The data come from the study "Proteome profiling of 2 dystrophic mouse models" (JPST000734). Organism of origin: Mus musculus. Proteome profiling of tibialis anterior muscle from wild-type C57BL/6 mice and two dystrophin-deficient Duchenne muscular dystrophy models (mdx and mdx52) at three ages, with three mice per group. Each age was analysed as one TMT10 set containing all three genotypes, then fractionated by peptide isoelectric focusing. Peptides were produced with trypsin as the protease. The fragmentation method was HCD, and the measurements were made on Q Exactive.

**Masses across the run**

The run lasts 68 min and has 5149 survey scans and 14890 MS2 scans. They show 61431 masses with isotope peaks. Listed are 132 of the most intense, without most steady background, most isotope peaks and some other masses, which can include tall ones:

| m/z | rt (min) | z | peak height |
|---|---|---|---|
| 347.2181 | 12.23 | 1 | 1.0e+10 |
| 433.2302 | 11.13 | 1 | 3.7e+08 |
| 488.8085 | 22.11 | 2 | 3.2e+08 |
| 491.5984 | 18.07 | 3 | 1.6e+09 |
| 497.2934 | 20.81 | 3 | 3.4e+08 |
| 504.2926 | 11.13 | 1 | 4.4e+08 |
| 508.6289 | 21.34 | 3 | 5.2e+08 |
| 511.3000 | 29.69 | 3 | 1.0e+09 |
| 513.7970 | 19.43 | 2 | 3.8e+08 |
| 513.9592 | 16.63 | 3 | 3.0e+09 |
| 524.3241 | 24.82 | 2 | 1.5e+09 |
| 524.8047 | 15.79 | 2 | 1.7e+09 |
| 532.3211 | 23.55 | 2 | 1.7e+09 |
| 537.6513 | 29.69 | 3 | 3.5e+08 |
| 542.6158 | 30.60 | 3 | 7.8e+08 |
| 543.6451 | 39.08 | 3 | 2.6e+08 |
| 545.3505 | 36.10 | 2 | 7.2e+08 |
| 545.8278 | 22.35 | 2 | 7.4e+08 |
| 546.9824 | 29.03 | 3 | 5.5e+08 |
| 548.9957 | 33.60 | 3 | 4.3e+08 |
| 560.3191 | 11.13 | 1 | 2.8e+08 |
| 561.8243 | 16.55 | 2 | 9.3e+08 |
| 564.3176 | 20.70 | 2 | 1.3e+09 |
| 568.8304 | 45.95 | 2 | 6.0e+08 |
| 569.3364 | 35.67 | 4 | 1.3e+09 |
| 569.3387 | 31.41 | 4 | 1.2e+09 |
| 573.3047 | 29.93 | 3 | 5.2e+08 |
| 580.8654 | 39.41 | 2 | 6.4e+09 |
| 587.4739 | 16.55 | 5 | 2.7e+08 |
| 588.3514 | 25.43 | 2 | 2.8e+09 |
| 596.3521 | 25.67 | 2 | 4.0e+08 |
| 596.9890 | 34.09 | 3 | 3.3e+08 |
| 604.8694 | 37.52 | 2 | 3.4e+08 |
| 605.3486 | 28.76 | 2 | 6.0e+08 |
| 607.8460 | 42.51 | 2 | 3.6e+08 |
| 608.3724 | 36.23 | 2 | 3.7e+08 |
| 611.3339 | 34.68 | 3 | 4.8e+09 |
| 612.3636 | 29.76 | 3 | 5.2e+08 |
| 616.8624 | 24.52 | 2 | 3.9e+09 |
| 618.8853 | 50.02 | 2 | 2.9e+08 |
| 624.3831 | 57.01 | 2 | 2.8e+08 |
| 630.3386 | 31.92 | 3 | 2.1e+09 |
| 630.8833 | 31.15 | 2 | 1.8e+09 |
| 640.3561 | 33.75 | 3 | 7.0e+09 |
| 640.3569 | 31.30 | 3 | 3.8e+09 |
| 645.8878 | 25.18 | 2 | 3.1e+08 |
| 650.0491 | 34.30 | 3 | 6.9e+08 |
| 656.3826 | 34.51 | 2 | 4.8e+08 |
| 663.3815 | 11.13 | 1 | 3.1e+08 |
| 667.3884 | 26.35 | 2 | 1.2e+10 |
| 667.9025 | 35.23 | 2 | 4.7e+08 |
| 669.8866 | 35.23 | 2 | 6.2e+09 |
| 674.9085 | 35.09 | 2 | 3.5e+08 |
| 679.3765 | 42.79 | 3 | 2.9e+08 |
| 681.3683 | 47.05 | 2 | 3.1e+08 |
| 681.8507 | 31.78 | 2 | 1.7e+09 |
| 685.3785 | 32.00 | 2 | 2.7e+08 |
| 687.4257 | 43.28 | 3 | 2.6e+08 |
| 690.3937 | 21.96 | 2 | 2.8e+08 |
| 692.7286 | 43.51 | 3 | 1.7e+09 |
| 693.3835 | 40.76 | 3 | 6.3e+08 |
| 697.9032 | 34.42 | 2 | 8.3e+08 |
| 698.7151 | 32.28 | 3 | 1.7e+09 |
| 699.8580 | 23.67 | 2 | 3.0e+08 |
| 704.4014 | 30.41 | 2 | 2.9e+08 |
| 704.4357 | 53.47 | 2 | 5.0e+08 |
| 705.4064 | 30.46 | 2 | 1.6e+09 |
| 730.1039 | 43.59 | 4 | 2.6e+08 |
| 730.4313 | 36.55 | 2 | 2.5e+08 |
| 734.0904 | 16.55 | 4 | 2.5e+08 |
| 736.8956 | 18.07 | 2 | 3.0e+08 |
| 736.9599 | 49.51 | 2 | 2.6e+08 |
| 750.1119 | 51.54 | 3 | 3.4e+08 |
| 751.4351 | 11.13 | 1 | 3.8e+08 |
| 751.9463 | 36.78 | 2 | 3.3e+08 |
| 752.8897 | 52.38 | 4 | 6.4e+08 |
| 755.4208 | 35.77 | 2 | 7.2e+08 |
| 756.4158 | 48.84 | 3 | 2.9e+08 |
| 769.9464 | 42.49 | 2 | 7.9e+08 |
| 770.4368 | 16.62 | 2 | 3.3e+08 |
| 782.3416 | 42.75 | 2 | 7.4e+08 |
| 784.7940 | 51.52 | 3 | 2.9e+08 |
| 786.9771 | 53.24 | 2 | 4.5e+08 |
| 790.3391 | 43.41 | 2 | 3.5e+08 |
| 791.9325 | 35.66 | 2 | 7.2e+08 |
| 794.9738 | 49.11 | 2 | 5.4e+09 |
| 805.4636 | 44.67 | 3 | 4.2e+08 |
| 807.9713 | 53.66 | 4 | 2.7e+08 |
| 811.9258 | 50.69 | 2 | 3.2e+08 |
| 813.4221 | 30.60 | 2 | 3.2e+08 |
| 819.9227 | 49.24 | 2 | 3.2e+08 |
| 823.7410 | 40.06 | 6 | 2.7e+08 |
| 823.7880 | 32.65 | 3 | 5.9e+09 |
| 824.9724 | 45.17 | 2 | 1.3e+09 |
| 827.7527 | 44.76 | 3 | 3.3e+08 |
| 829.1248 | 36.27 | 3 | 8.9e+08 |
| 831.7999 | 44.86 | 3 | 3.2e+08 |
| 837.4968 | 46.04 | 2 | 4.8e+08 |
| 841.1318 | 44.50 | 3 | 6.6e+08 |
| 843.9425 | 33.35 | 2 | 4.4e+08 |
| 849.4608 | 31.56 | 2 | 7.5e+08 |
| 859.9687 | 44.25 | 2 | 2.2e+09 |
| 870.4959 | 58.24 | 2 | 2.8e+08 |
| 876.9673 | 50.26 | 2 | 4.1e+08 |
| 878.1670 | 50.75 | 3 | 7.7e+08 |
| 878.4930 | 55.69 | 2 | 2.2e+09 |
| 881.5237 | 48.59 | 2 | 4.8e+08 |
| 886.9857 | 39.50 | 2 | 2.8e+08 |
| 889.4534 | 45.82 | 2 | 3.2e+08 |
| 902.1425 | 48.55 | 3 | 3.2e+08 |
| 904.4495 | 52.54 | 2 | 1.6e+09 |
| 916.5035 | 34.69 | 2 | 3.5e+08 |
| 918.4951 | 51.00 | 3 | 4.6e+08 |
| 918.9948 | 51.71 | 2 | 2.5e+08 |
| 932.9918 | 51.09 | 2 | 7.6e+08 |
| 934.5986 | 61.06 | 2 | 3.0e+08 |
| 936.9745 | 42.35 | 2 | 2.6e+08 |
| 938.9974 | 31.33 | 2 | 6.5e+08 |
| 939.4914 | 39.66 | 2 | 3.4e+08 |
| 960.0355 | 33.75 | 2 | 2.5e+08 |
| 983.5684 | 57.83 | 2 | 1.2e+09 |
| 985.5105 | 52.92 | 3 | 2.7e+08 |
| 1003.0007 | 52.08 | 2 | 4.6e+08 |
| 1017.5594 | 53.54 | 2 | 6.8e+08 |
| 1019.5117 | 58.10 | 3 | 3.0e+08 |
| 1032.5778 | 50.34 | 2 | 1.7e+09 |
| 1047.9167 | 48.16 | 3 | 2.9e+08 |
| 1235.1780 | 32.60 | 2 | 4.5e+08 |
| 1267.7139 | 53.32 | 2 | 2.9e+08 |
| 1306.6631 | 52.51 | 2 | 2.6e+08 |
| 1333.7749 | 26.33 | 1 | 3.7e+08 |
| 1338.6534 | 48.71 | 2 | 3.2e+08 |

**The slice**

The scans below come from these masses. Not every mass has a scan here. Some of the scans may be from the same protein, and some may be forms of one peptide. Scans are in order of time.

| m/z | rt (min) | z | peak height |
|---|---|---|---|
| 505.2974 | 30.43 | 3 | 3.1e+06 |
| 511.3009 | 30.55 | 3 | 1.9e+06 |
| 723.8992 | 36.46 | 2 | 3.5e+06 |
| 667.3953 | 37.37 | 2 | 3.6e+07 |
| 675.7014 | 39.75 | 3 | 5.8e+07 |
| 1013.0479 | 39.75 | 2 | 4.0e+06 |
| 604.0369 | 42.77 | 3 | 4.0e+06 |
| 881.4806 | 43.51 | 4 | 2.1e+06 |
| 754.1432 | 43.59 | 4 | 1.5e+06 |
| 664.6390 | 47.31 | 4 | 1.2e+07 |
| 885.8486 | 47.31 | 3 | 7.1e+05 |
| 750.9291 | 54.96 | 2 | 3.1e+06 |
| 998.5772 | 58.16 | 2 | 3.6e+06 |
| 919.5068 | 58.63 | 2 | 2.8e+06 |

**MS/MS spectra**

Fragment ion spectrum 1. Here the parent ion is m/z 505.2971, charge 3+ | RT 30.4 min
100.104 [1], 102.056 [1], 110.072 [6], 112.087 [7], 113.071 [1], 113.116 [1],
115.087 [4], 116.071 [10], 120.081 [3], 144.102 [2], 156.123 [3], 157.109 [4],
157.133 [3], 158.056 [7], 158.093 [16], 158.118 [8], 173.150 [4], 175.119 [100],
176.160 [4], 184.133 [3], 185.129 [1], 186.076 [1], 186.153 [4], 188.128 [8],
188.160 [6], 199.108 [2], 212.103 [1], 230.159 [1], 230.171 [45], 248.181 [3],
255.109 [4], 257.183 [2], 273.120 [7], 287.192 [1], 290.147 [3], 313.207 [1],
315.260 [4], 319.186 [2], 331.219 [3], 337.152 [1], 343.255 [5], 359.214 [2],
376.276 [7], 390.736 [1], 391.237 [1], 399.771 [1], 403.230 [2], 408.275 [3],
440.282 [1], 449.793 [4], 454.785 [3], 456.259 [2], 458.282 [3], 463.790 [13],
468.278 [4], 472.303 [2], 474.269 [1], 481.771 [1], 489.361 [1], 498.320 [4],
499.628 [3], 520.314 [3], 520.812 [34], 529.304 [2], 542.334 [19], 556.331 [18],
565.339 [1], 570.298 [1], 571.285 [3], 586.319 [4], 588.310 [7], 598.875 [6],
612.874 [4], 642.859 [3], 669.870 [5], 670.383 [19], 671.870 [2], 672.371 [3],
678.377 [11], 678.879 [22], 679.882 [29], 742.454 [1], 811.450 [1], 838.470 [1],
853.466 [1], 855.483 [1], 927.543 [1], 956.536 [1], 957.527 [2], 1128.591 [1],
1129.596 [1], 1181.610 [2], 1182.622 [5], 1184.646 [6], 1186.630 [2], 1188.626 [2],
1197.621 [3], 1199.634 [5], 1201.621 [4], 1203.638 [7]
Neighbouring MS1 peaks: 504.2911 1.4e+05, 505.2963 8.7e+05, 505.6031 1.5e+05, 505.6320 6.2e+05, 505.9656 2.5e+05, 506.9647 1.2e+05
Rank 1: [TMT6plex]-LDK[TMT6plex]E[Dehydrated]NAIDR (low, 45%); or [TMT6plex]-LDK[TMT6plex]E[Dehydrated]NALDR (low, 45%)
The I/L forms fit the peaks equally well.
Protein: Tropomyosin alpha-1 chain (Tpm1, P58771) (or a close relative)
Interpreted peaks, assuming the first:
- 175.119: y1
- 230.171: intact tag
- 520.812: b5(2+)
- 670.383: b8(2+)
- 556.331: b6(2+)
- 158.093: y1-NH3
- 463.790: b4(2+)
- 112.087: immonium R-NH3
- 273.120: y2-NH3
- 588.310: y5
- 343.255: b1
- 157.109: y1-H2O
- 612.874: b7(2+)
- 315.260: a1
- 586.319: y8(2+)
- 458.282: b2
- 157.133: AI-CO internal
- 571.285: y5-NH3
- 454.785: b4-H2O(2+)
- 290.147: y2
- 408.275: b3(2+)
- 456.259: y4-H2O
- 403.230: y3
- 474.269: y4
- 185.129: AI internal
- 570.298: y5-H2O

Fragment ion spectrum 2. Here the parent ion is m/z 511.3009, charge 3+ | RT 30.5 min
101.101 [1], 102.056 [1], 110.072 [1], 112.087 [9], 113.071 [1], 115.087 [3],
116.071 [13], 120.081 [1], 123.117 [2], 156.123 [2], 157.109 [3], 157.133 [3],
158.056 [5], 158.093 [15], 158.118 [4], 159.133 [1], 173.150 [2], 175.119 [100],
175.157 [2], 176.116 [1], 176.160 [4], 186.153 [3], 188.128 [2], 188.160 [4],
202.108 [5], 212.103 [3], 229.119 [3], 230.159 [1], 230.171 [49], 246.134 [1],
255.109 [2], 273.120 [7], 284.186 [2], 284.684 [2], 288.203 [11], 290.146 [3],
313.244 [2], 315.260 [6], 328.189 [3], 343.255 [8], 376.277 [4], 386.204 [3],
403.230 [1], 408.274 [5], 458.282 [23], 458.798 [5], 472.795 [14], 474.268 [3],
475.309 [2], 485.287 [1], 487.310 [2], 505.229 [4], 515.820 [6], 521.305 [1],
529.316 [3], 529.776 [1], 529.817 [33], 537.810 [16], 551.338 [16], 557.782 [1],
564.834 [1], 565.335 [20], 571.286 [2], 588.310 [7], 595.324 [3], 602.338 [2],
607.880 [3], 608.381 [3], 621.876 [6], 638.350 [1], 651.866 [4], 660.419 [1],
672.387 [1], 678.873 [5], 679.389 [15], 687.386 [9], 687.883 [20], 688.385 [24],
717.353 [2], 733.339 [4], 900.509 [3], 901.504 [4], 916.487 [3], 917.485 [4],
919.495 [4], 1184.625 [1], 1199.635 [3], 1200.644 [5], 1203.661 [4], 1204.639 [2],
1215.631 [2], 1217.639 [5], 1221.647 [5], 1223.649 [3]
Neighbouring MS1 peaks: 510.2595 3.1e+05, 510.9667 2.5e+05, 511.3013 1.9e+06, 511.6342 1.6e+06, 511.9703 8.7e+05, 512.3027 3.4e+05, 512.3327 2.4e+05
Rank 1: [TMT6plex]-LDK[TMT6plex]ENAIDR (low, 50%); or [TMT6plex]-LDK[TMT6plex]ENALDR (low, 50%)
The I/L forms fit the peaks equally well.
Protein: Tropomyosin alpha-1 chain (Tpm1, P58771) (or a close relative)
Interpreted peaks, assuming the first:
- 175.119: y1
- 230.171: intact tag
- 529.817: b5(2+)
- 458.282: b2
- 565.335: b6(2+)
- 537.810: y7(2+)
- 679.389: b8(2+)
- 158.093: y1-NH3
- 472.795: b4(2+)
- 112.087: immonium R-NH3
- 343.255: b1
- 588.310: y5
- 273.120: y2-NH3
- 621.876: b7(2+)
- 315.260: a1
- 408.274: b3(2+)
- 474.268: y4
- 595.324: y8(2+)
- 290.146: y2
- 157.109: y1-H2O
- 229.119: ID internal
- 386.204: y3-NH3
- 571.286: y5-NH3
- 717.353: y6
- 487.310: K[TMT6plex]E internal
- 602.338: DK[TMT6plex]E internal
- 403.230: y3
- 521.305: b5-NH3(2+)
- 672.387: K[TMT6plex]ENA internal
- 102.056: immonium E

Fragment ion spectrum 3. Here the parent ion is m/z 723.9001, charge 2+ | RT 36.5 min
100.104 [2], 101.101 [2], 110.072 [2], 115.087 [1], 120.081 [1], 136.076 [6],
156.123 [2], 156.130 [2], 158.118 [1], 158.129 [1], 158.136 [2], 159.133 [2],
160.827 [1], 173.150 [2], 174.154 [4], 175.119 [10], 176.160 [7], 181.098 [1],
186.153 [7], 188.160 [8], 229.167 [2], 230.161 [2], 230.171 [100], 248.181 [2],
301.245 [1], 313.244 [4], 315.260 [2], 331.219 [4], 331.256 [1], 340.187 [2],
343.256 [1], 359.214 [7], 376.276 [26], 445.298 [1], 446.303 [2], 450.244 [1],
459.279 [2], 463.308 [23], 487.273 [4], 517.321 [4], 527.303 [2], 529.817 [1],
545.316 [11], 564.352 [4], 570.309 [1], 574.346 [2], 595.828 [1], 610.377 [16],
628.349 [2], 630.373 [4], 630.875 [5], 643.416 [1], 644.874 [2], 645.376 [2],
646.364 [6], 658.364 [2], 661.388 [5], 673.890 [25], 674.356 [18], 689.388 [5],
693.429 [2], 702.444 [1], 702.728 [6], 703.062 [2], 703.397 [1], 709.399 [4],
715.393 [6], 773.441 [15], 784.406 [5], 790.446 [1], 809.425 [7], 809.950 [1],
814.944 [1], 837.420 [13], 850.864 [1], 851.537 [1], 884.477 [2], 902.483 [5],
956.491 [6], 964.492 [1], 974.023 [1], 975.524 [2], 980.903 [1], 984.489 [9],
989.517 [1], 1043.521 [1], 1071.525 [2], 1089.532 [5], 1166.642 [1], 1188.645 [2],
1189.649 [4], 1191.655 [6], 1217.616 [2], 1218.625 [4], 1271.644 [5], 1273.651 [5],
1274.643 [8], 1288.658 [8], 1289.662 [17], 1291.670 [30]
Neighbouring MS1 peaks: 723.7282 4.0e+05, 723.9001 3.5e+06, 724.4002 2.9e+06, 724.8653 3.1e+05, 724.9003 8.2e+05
Rank 1: [TMT6plex]-SK[Succinyl]EYFSK[TMT6plex] (fairly high, 90%)
Protein: Peroxiredoxin-1 (Prdx1, P35700) (or a close relative)
Interpreted peaks:
- 230.171: intact tag
- 376.276: y1
- 463.308: y2
- 674.356: b3
- 610.377: y3
- 773.441: y4
- 837.420: b4
- 545.316: b2
- 984.489: b5
- 809.425: a4
- 956.491: a5
- 646.364: a3
- 136.076: immonium Y
- 902.483: y5
- 517.321: a2
- 1071.525: b6
- 884.477: y5-H2O
- 527.303: b2-H2O
- 445.298: y2-H2O
- 1043.521: a6
- 120.081: immonium F

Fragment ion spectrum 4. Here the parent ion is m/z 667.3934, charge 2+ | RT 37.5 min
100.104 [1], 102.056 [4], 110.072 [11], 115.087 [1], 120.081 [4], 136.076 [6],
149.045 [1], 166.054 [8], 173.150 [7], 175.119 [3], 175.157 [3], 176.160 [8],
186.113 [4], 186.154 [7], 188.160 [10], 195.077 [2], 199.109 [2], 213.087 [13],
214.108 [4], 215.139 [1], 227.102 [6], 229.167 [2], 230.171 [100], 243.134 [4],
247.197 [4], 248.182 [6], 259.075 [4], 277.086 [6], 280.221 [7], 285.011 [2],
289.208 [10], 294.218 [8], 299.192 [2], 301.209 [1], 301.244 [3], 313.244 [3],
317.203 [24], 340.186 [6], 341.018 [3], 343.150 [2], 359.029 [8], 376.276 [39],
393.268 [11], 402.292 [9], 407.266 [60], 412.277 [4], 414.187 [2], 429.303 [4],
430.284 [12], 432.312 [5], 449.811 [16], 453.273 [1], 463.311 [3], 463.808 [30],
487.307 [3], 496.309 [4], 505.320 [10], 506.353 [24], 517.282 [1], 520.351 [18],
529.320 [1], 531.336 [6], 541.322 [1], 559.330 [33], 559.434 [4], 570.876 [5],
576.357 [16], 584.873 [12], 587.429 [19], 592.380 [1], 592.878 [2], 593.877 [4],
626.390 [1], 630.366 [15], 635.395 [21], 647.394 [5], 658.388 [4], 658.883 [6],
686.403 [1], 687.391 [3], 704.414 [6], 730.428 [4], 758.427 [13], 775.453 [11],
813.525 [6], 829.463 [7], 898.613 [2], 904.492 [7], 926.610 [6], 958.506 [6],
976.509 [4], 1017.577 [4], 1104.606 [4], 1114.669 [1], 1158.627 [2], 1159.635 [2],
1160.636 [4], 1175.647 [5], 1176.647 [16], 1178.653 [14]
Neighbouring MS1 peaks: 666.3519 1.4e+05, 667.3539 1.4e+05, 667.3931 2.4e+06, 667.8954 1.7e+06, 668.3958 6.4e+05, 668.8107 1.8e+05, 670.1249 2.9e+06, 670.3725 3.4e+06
Rank 1: [TMT6plex]-SLEAQAEK[TMT6plex] (high, 99%)
Protein: Tropomyosin alpha-1 chain (Tpm1, P58771) (or a close relative)
Interpreted peaks:
- 230.171: intact tag
- 376.276: y1
- 559.330: b3
- 317.203: b1
- 576.357: y3
- 630.366: b4
- 758.427: b5
- 430.284: b2
- 775.453: y5
- 505.320: y2
- 289.208: a1
- 402.292: a2
- 829.463: b6
- 904.492: y6
- 531.336: a3
- 658.883: parent-NH3(2+)
- 958.506: b7
- 704.414: y4
- 1017.577: y7
- 102.056: immonium E
- 412.277: b2-H2O
- 658.388: parent-H2O(2+)
- 730.428: a5
- 687.391: y4-NH3
- 487.307: y2-H2O
- 686.403: y4-H2O
- 541.322: b3-H2O

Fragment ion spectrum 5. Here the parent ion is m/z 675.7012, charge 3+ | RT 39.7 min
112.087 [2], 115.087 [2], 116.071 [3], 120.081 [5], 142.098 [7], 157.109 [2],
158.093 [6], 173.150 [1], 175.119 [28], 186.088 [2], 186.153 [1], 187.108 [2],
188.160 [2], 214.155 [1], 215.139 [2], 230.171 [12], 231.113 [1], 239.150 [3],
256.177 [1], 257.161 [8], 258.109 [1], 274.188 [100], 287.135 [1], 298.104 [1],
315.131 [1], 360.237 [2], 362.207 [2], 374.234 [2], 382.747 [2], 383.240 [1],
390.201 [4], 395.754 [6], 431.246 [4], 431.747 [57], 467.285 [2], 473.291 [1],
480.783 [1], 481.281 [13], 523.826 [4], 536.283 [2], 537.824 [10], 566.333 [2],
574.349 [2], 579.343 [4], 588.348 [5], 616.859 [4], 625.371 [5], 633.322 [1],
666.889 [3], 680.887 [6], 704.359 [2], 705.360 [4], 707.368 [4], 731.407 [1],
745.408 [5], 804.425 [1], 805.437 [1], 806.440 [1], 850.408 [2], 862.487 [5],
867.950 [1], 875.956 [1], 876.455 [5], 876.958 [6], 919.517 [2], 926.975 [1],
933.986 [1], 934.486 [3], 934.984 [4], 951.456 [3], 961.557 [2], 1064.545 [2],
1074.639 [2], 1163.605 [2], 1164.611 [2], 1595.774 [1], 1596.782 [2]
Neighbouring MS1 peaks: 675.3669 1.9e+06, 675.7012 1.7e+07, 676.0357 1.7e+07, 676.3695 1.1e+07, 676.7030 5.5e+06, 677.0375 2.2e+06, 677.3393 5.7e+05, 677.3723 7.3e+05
Rank 1: [TMT6plex]-C[Carbamidomethyl]K[TMT6plex]DVLTGQEFDVR (high, 99%)
Protein: Glycerol-3-phosphate dehydrogenase, mitochondrial (Gpd2, Q64521)
Interpreted peaks:
- 274.188: y2
- 431.747: b3(2+)
- 175.119: y1
- 481.281: b4(2+)
- 230.171: intact tag
- 537.824: b5(2+)
- 257.161: y2-NH3
- 680.887: b8(2+)
- 876.958: b11(2+)+i
- 158.093: y1-NH3
- 862.487: b3
- 745.408: b9(2+)
- 588.348: b6(2+)
- 876.455: b11(2+)
- 120.081: immonium F
- 616.859: b7(2+)
- 579.343: b6-H2O(2+)
- 390.201: b1
- 951.456: y8
- 961.557: b4
- 536.283: y4
- 215.139: LT internal
- 362.207: a1
- 850.408: y7
- 1164.611: y10+i
- 1163.605: y10
- 1064.545: y9
- 157.109: y1-H2O
- 186.088: GQ internal
- 1074.639: b5
- 112.087: immonium R-NH3
- 374.234: b2(2+)
- 256.177: y2-H2O
- 867.950: b11-NH3(2+)
- 258.109: QE internal
- 287.135: TGQ internal
- 473.291: K[TMT6plex]D internal
- 315.131: GQE internal

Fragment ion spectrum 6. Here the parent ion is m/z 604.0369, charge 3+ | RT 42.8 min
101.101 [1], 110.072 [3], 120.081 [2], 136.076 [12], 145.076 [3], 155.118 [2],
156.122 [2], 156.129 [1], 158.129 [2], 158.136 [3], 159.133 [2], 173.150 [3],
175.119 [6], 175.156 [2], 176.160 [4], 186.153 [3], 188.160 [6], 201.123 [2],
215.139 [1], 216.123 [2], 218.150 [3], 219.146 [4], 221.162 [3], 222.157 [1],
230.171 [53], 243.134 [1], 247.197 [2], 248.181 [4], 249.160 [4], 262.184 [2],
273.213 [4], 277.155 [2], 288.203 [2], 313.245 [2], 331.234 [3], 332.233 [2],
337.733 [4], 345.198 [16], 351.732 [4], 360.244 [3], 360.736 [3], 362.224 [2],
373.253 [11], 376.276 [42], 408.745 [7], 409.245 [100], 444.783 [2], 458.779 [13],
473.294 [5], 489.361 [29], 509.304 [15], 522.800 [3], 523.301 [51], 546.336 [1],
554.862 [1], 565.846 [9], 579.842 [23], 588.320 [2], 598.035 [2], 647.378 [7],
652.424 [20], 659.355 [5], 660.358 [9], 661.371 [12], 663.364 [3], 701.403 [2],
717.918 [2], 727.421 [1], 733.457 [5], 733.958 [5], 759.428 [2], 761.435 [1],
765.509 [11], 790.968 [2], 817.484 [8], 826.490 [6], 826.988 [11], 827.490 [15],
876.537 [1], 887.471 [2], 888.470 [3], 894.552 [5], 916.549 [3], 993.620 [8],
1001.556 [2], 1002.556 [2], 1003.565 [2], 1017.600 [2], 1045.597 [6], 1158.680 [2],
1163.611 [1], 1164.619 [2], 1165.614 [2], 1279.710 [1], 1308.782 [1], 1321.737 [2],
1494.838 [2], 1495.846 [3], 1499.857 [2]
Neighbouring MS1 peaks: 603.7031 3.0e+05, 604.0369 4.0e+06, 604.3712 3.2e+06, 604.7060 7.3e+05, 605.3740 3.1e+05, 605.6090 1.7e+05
Rank 1: [TMT6plex]-DK[TMT6plex]DVELYLK[TMT6plex] (high, 99%)
Protein: TBC1 domain family member 13 (Tbc1d13, Q8R3D1)
Interpreted peaks:
- 409.245: b3(2+)
- 230.171: intact tag
- 523.301: b5(2+)
- 376.276: y1
- 489.361: y2
- 579.842: b6(2+)
- 652.424: y3
- 345.198: b1
- 458.779: b4(2+)
- 661.371: b7(2+)
- 136.076: immonium Y
- 765.509: y4
- 993.620: y6
- 817.484: b3
- 1045.597: b5
- 733.958: y8(2+)+i
- 894.552: y5
- 733.457: y8(2+)
- 473.294: K[TMT6plex]D internal
- 351.732: b2(2+)
- 249.160: LY-CO internal
- 916.549: b4
- 1158.680: b6
- 717.918: b8(2+)
- 701.403: K[TMT6plex]DVE internal
- 1321.737: b7
- 1017.600: a5
- 277.155: LY internal
- 598.035: parent-H2O(3+)
- 243.134: EL internal
- 876.537: y5-H2O
- 215.139: EL-CO internal

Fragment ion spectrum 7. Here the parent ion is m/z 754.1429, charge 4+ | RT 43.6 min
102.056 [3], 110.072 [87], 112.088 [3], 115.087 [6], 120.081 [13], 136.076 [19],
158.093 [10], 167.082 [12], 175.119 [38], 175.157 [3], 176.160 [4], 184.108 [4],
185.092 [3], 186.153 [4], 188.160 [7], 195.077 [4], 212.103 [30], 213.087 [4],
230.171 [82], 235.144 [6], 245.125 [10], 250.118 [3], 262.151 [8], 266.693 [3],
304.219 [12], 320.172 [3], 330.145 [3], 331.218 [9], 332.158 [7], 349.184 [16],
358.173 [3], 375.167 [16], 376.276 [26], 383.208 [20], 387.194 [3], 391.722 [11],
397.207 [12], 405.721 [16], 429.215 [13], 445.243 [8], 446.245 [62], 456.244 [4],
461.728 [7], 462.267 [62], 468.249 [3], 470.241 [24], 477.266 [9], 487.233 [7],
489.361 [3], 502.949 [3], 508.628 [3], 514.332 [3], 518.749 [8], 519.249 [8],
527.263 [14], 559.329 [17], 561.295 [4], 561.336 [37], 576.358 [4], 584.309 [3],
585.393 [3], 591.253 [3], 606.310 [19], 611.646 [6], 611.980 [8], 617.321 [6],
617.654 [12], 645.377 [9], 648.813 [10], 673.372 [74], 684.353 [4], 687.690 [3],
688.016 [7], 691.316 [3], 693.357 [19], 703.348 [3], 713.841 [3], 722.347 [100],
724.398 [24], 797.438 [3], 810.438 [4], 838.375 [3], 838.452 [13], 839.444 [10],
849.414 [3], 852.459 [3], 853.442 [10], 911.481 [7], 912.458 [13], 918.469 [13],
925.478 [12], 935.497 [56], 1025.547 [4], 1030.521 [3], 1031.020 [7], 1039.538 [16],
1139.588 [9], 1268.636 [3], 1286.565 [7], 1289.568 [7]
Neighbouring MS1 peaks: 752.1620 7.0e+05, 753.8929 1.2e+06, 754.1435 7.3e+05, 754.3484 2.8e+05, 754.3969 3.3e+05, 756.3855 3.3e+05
Rank 1: [TMT6plex]-TDLNHEN[Ammonia-loss]LK[TMT6plex]GGDDLDPNYVLSSR (very low, 35%); or another sequence or form (medium, 65%)
Protein: Creatine kinase M-type (Ckm, P07310), if the peptide is right
Interpreted peaks:
- 110.072: immonium H
- 230.171: intact tag
- 673.372: b4
- 462.267: y4
- 446.245: b2
- 935.497: y8
- 175.119: y1
- 561.336: y5
- 212.103: PN internal
- 724.398: y6
- 470.241: b6(2+)
- 136.076: immonium Y
- 559.329: b3
- 349.184: y3
- 405.721: b5(2+)
- 375.167: PNY internal
- 918.469: y8-NH3
- 617.654: b13(3+)
- 397.207: b5-NH3(2+)
- 158.093: y1-NH3
- 245.125: y2-NH3
- 331.218: b1
- 645.377: a4
- 519.249: b7(2+)+i
- 518.749: b7(2+)
- 445.243: y4-NH3
- 262.151: y2
- 1031.020: b15-H2O(2+)
- 332.158: y3-NH3
- 461.728: b6-NH3(2+)
- 184.108: PN-CO internal
- 810.438: b5
- 213.087: DP internal
- 102.056: immonium E
- 185.092: DP-CO internal
- 585.393: LK[TMT6plex]GG internal
- 468.249: y8(2+)
- 112.088: immonium R-NH3
- 502.949: b9(3+)

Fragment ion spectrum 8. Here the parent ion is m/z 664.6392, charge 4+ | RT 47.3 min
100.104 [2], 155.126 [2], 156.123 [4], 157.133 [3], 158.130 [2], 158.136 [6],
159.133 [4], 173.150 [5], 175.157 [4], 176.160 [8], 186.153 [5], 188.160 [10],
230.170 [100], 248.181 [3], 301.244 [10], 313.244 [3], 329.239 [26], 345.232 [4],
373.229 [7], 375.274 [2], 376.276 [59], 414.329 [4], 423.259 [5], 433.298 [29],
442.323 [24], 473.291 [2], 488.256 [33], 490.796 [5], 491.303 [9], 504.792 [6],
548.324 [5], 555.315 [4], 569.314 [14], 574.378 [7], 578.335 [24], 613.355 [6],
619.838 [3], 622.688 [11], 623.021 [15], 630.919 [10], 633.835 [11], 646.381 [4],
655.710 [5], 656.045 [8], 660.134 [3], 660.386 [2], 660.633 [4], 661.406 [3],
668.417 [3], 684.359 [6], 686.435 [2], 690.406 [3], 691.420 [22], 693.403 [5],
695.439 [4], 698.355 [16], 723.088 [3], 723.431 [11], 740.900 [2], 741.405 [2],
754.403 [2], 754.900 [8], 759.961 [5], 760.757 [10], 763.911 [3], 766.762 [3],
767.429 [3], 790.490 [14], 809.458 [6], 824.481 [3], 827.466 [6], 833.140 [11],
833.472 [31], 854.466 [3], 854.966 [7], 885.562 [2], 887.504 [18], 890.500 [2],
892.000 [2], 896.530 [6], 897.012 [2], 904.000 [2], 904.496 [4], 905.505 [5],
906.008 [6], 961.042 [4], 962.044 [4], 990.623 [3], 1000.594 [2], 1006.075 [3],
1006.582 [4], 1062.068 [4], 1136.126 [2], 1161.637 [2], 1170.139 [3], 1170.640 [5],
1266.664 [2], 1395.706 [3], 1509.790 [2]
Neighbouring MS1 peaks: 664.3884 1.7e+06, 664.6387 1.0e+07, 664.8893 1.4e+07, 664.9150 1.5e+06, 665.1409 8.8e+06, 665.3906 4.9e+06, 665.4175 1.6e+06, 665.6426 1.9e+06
Rank 1: [TMT6plex]-E[Methyl]DK[TMT6plex]YEEEIK[TMT6plex]VLSDK[TMT6plex] (fairly high, 90%)
Protein: Tropomyosin alpha-1 chain (Tpm1, P58771)
Interpreted peaks:
- 230.170: intact tag
- 376.276: y1
- 488.256: b2
- 578.335: y3
- 691.420: y4
- 698.355: b7(2+)
- 623.021: b9(3+)+i
- 569.314: b5(2+)
- 790.490: y5
- 723.431: y12(3+)
- 633.835: b6(2+)
- 622.688: b9(3+)
- 760.757: b13(3+)
- 630.919: y7(2+)
- 491.303: y2
- 754.900: b8(2+)
- 656.045: b10(3+)+i
- 373.229: b1
- 574.378: y6(2+)
- 906.008: y11(2+)
- 504.792: b4(2+)
- 423.259: b3(2+)
- 759.961: y9(2+)
- 655.710: b10(3+)
- 693.403: b11(3+)
- 695.439: y8(2+)
- 345.232: a1
- 660.633: parent-NH3(4+)+i
- 1395.706: b7
- 660.134: parent-H2O(4+)
- 824.481: y10(2+)
- 660.386: parent-NH3(4+)
- 897.012: y11-H2O(2+)
- 1266.664: b6
- 473.291: y2-H2O
- 686.435: y8-H2O(2+)

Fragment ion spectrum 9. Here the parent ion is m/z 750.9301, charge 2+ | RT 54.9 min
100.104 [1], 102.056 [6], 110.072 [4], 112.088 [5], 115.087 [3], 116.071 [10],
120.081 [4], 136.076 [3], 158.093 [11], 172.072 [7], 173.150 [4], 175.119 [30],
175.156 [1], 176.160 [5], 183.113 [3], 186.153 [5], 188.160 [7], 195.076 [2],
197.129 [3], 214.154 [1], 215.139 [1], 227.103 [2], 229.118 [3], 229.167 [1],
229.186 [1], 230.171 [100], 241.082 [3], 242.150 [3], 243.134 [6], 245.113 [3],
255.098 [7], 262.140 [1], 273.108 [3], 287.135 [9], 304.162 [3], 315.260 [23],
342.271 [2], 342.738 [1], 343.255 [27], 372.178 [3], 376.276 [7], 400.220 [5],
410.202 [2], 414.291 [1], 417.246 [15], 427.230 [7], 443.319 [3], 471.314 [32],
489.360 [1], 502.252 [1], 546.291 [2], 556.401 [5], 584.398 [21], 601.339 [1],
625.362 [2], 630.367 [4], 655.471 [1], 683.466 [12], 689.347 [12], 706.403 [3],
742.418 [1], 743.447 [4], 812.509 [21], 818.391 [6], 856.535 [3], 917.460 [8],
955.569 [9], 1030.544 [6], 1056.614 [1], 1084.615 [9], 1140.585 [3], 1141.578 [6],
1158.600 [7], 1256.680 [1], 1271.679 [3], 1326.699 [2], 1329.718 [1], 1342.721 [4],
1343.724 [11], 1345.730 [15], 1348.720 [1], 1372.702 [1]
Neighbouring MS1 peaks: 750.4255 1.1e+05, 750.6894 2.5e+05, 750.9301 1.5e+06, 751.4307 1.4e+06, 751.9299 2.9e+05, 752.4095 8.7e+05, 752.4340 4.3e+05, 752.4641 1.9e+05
Rank 1: no confident match

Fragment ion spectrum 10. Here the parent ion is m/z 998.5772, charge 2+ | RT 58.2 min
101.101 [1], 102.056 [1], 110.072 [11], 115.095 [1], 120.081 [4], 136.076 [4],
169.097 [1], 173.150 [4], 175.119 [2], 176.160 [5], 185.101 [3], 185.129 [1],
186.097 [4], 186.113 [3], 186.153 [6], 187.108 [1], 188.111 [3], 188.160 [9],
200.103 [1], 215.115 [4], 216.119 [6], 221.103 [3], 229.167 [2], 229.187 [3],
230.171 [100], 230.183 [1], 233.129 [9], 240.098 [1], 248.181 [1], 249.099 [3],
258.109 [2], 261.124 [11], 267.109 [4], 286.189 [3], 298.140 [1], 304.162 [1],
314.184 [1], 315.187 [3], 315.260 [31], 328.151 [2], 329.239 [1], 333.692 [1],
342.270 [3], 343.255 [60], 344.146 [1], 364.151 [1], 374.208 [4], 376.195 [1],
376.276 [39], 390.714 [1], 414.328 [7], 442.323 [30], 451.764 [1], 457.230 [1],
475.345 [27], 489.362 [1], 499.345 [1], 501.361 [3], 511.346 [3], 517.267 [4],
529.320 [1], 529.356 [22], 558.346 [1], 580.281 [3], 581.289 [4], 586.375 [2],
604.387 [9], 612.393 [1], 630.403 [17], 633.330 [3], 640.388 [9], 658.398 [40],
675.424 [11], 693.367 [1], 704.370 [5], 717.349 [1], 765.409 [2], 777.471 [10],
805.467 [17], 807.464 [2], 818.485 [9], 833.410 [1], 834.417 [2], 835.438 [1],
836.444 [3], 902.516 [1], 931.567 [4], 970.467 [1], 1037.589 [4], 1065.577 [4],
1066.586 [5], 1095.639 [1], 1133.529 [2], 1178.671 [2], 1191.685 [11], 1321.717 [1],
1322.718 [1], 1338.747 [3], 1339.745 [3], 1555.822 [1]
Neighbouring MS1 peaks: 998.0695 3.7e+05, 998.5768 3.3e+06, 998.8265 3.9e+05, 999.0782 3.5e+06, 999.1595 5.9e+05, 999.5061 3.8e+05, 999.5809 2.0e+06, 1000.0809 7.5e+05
Rank 1: [TMT6plex]-LVSEFPYIE[Methyl]AEVK[TMT6plex] (fairly high, 90%)
Protein: Glycerol-3-phosphate dehydrogenase, mitochondrial (Gpd2, Q64521)
Interpreted peaks:
- 230.171: intact tag
- 343.255: b1
- 658.398: b4
- 376.276: y1
- 315.260: a1
- 442.323: b2
- 475.345: y2
- 529.356: b3
- 805.467: b5
- 630.403: a4
- 261.124: PY internal
- 1191.685: y8
- 675.424: y4
- 777.471: a5
- 233.129: PY-CO internal
- 640.388: b4-H2O
- 818.485: y5
- 604.387: y3
- 414.328: a2
- 931.567: y6
- 374.208: PYI internal
- 136.076: immonium Y
- 120.081: immonium F
- 1037.589: a7
- 517.267: PYIE[Methyl] internal
- 1065.577: b7
- 1339.745: y9+i
- 1338.747: y9
- 511.346: b3-H2O
- 501.361: a3
- 1178.671: b8
- 586.375: y3-H2O
- 717.349: PYIE[Methyl]AE internal
- 187.108: VS internal
- 169.097: VS-H2O internal
- 457.230: IE[Methyl]AE internal
- 102.056: immonium E
- 902.516: b6
- 344.146: E[Methyl]AE internal
- 364.151: SEF internal
- 1322.718: b9+i
- 1321.717: b9

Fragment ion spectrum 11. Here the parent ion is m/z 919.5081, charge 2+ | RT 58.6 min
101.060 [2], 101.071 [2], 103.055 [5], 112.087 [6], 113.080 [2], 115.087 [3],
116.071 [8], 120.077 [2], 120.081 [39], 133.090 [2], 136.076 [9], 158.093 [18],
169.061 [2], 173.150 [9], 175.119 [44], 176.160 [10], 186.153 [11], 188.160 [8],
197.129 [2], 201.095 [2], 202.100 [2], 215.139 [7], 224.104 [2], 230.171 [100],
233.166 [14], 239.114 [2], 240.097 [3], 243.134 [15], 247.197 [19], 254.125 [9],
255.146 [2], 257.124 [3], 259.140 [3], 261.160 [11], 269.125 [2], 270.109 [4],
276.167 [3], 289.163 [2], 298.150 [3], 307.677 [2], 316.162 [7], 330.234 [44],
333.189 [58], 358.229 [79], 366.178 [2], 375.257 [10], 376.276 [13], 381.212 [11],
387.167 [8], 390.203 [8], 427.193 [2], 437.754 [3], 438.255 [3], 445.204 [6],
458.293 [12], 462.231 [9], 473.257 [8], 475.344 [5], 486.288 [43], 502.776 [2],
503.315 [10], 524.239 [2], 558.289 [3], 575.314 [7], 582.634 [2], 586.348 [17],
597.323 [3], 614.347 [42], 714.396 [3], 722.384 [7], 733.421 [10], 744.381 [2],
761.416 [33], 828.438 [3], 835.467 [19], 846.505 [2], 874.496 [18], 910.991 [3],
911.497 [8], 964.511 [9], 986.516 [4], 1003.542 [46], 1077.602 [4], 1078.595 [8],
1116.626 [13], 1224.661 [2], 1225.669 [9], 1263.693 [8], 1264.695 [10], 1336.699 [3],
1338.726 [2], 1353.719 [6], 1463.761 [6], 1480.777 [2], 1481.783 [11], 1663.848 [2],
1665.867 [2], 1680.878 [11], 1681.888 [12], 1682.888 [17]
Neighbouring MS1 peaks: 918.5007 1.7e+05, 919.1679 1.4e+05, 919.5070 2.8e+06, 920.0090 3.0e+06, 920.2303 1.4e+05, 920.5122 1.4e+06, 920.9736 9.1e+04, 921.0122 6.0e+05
Rank 1: [TMT6plex]-QQQFLEIFLEGTR (high, 99%)
Protein: Glycerol-3-phosphate acyltransferase 1, mitochondrial (Gpam, Q61586)
Interpreted peaks:
- 230.171: intact tag
- 358.229: b1
- 333.189: y3
- 1003.542: b6
- 330.234: a1
- 175.119: y1
- 486.288: b2
- 614.347: b3
- 120.081: immonium F
- 761.416: b4
- 835.467: y7
- 158.093: y1-NH3
- 874.496: b5
- 586.348: a3
- 243.134: LE internal
- 233.166: FL-CO internal
- 1116.626: b7
- 458.293: a2
- 261.160: FL internal
- 1264.695: b8+i
- 733.421: a4
- 964.511: y8
- 462.231: y4
- 390.203: FLE internal
- 1263.693: b8
- 316.162: y3-NH3
- 215.139: LE-CO internal
- 722.384: y6
- 575.314: y5
- 1463.761: y12-NH3
- 112.087: immonium R-NH3
- 445.204: y4-NH3
- 1077.602: y9
- 986.516: b6-NH3
- 910.991: parent-NH3(2+)
- 257.124: QQ internal
- 276.167: y2
- 597.323: b3-NH3
- 558.289: y5-NH3
- 259.140: y2-NH3
- 846.505: a5
- 1480.777: y12
- 1224.661: y10
- 101.071: immonium Q

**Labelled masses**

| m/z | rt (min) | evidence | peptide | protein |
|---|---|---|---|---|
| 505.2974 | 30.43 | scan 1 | [TMT6plex]-LDK[TMT6plex]E[Dehydrated]NAIDR (I or L uncertain) | Tpm1 (or a close relative) |
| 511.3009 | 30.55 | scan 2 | [TMT6plex]-LDK[TMT6plex]ENAIDR (I or L uncertain) | Tpm1 (or a close relative) |
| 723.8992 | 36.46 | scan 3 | [TMT6plex]-SK[Succinyl]EYFSK[TMT6plex] | Prdx1 (or a close relative) |
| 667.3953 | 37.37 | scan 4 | [TMT6plex]-SLEAQAEK[TMT6plex] | Tpm1 (or a close relative) |
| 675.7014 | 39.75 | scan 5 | [TMT6plex]-C[Carbamidomethyl]K[TMT6plex]DVLTGQEFDVR | Gpd2 |
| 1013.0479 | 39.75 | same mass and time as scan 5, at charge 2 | [TMT6plex]-C[Carbamidomethyl]K[TMT6plex]DVLTGQEFDVR | Gpd2 |
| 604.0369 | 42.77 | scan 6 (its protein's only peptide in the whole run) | [TMT6plex]-DK[TMT6plex]DVELYLK[TMT6plex] | Tbc1d13 (rests on one peptide) |
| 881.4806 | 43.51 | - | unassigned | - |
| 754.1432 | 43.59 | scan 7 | [TMT6plex]-TDLNHEN[Ammonia-loss]LK[TMT6plex]GGDDLDPNYVLSSR (only a guess) | Ckm, if the peptide is right |
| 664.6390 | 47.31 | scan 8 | [TMT6plex]-E[Methyl]DK[TMT6plex]YEEEIK[TMT6plex]VLSDK[TMT6plex] | Tpm1 |
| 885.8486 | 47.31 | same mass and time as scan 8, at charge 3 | [TMT6plex]-E[Methyl]DK[TMT6plex]YEEEIK[TMT6plex]VLSDK[TMT6plex] | Tpm1 |
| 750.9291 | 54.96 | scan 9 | unassigned | - |
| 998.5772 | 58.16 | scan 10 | [TMT6plex]-LVSEFPYIE[Methyl]AEVK[TMT6plex] | Gpd2 |
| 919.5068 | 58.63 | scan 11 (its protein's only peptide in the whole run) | [TMT6plex]-QQQFLEIFLEGTR | Gpam (rests on one peptide) |

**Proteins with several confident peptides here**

- Scans 1, 2, 4 and 8: 3 peptides of Tropomyosin alpha-1 chain (Tpm1, P58771). These scans cover residues 13-21, 206-213 and 218-231 of its 284 residues. 2 of the peptides could also come from a close relative.
- Scans 5 and 10: 2 peptides of Glycerol-3-phosphate dehydrogenase, mitochondrial (Gpd2, Q64521). These scans cover residues 270-282 and 526-538 of its 727 residues.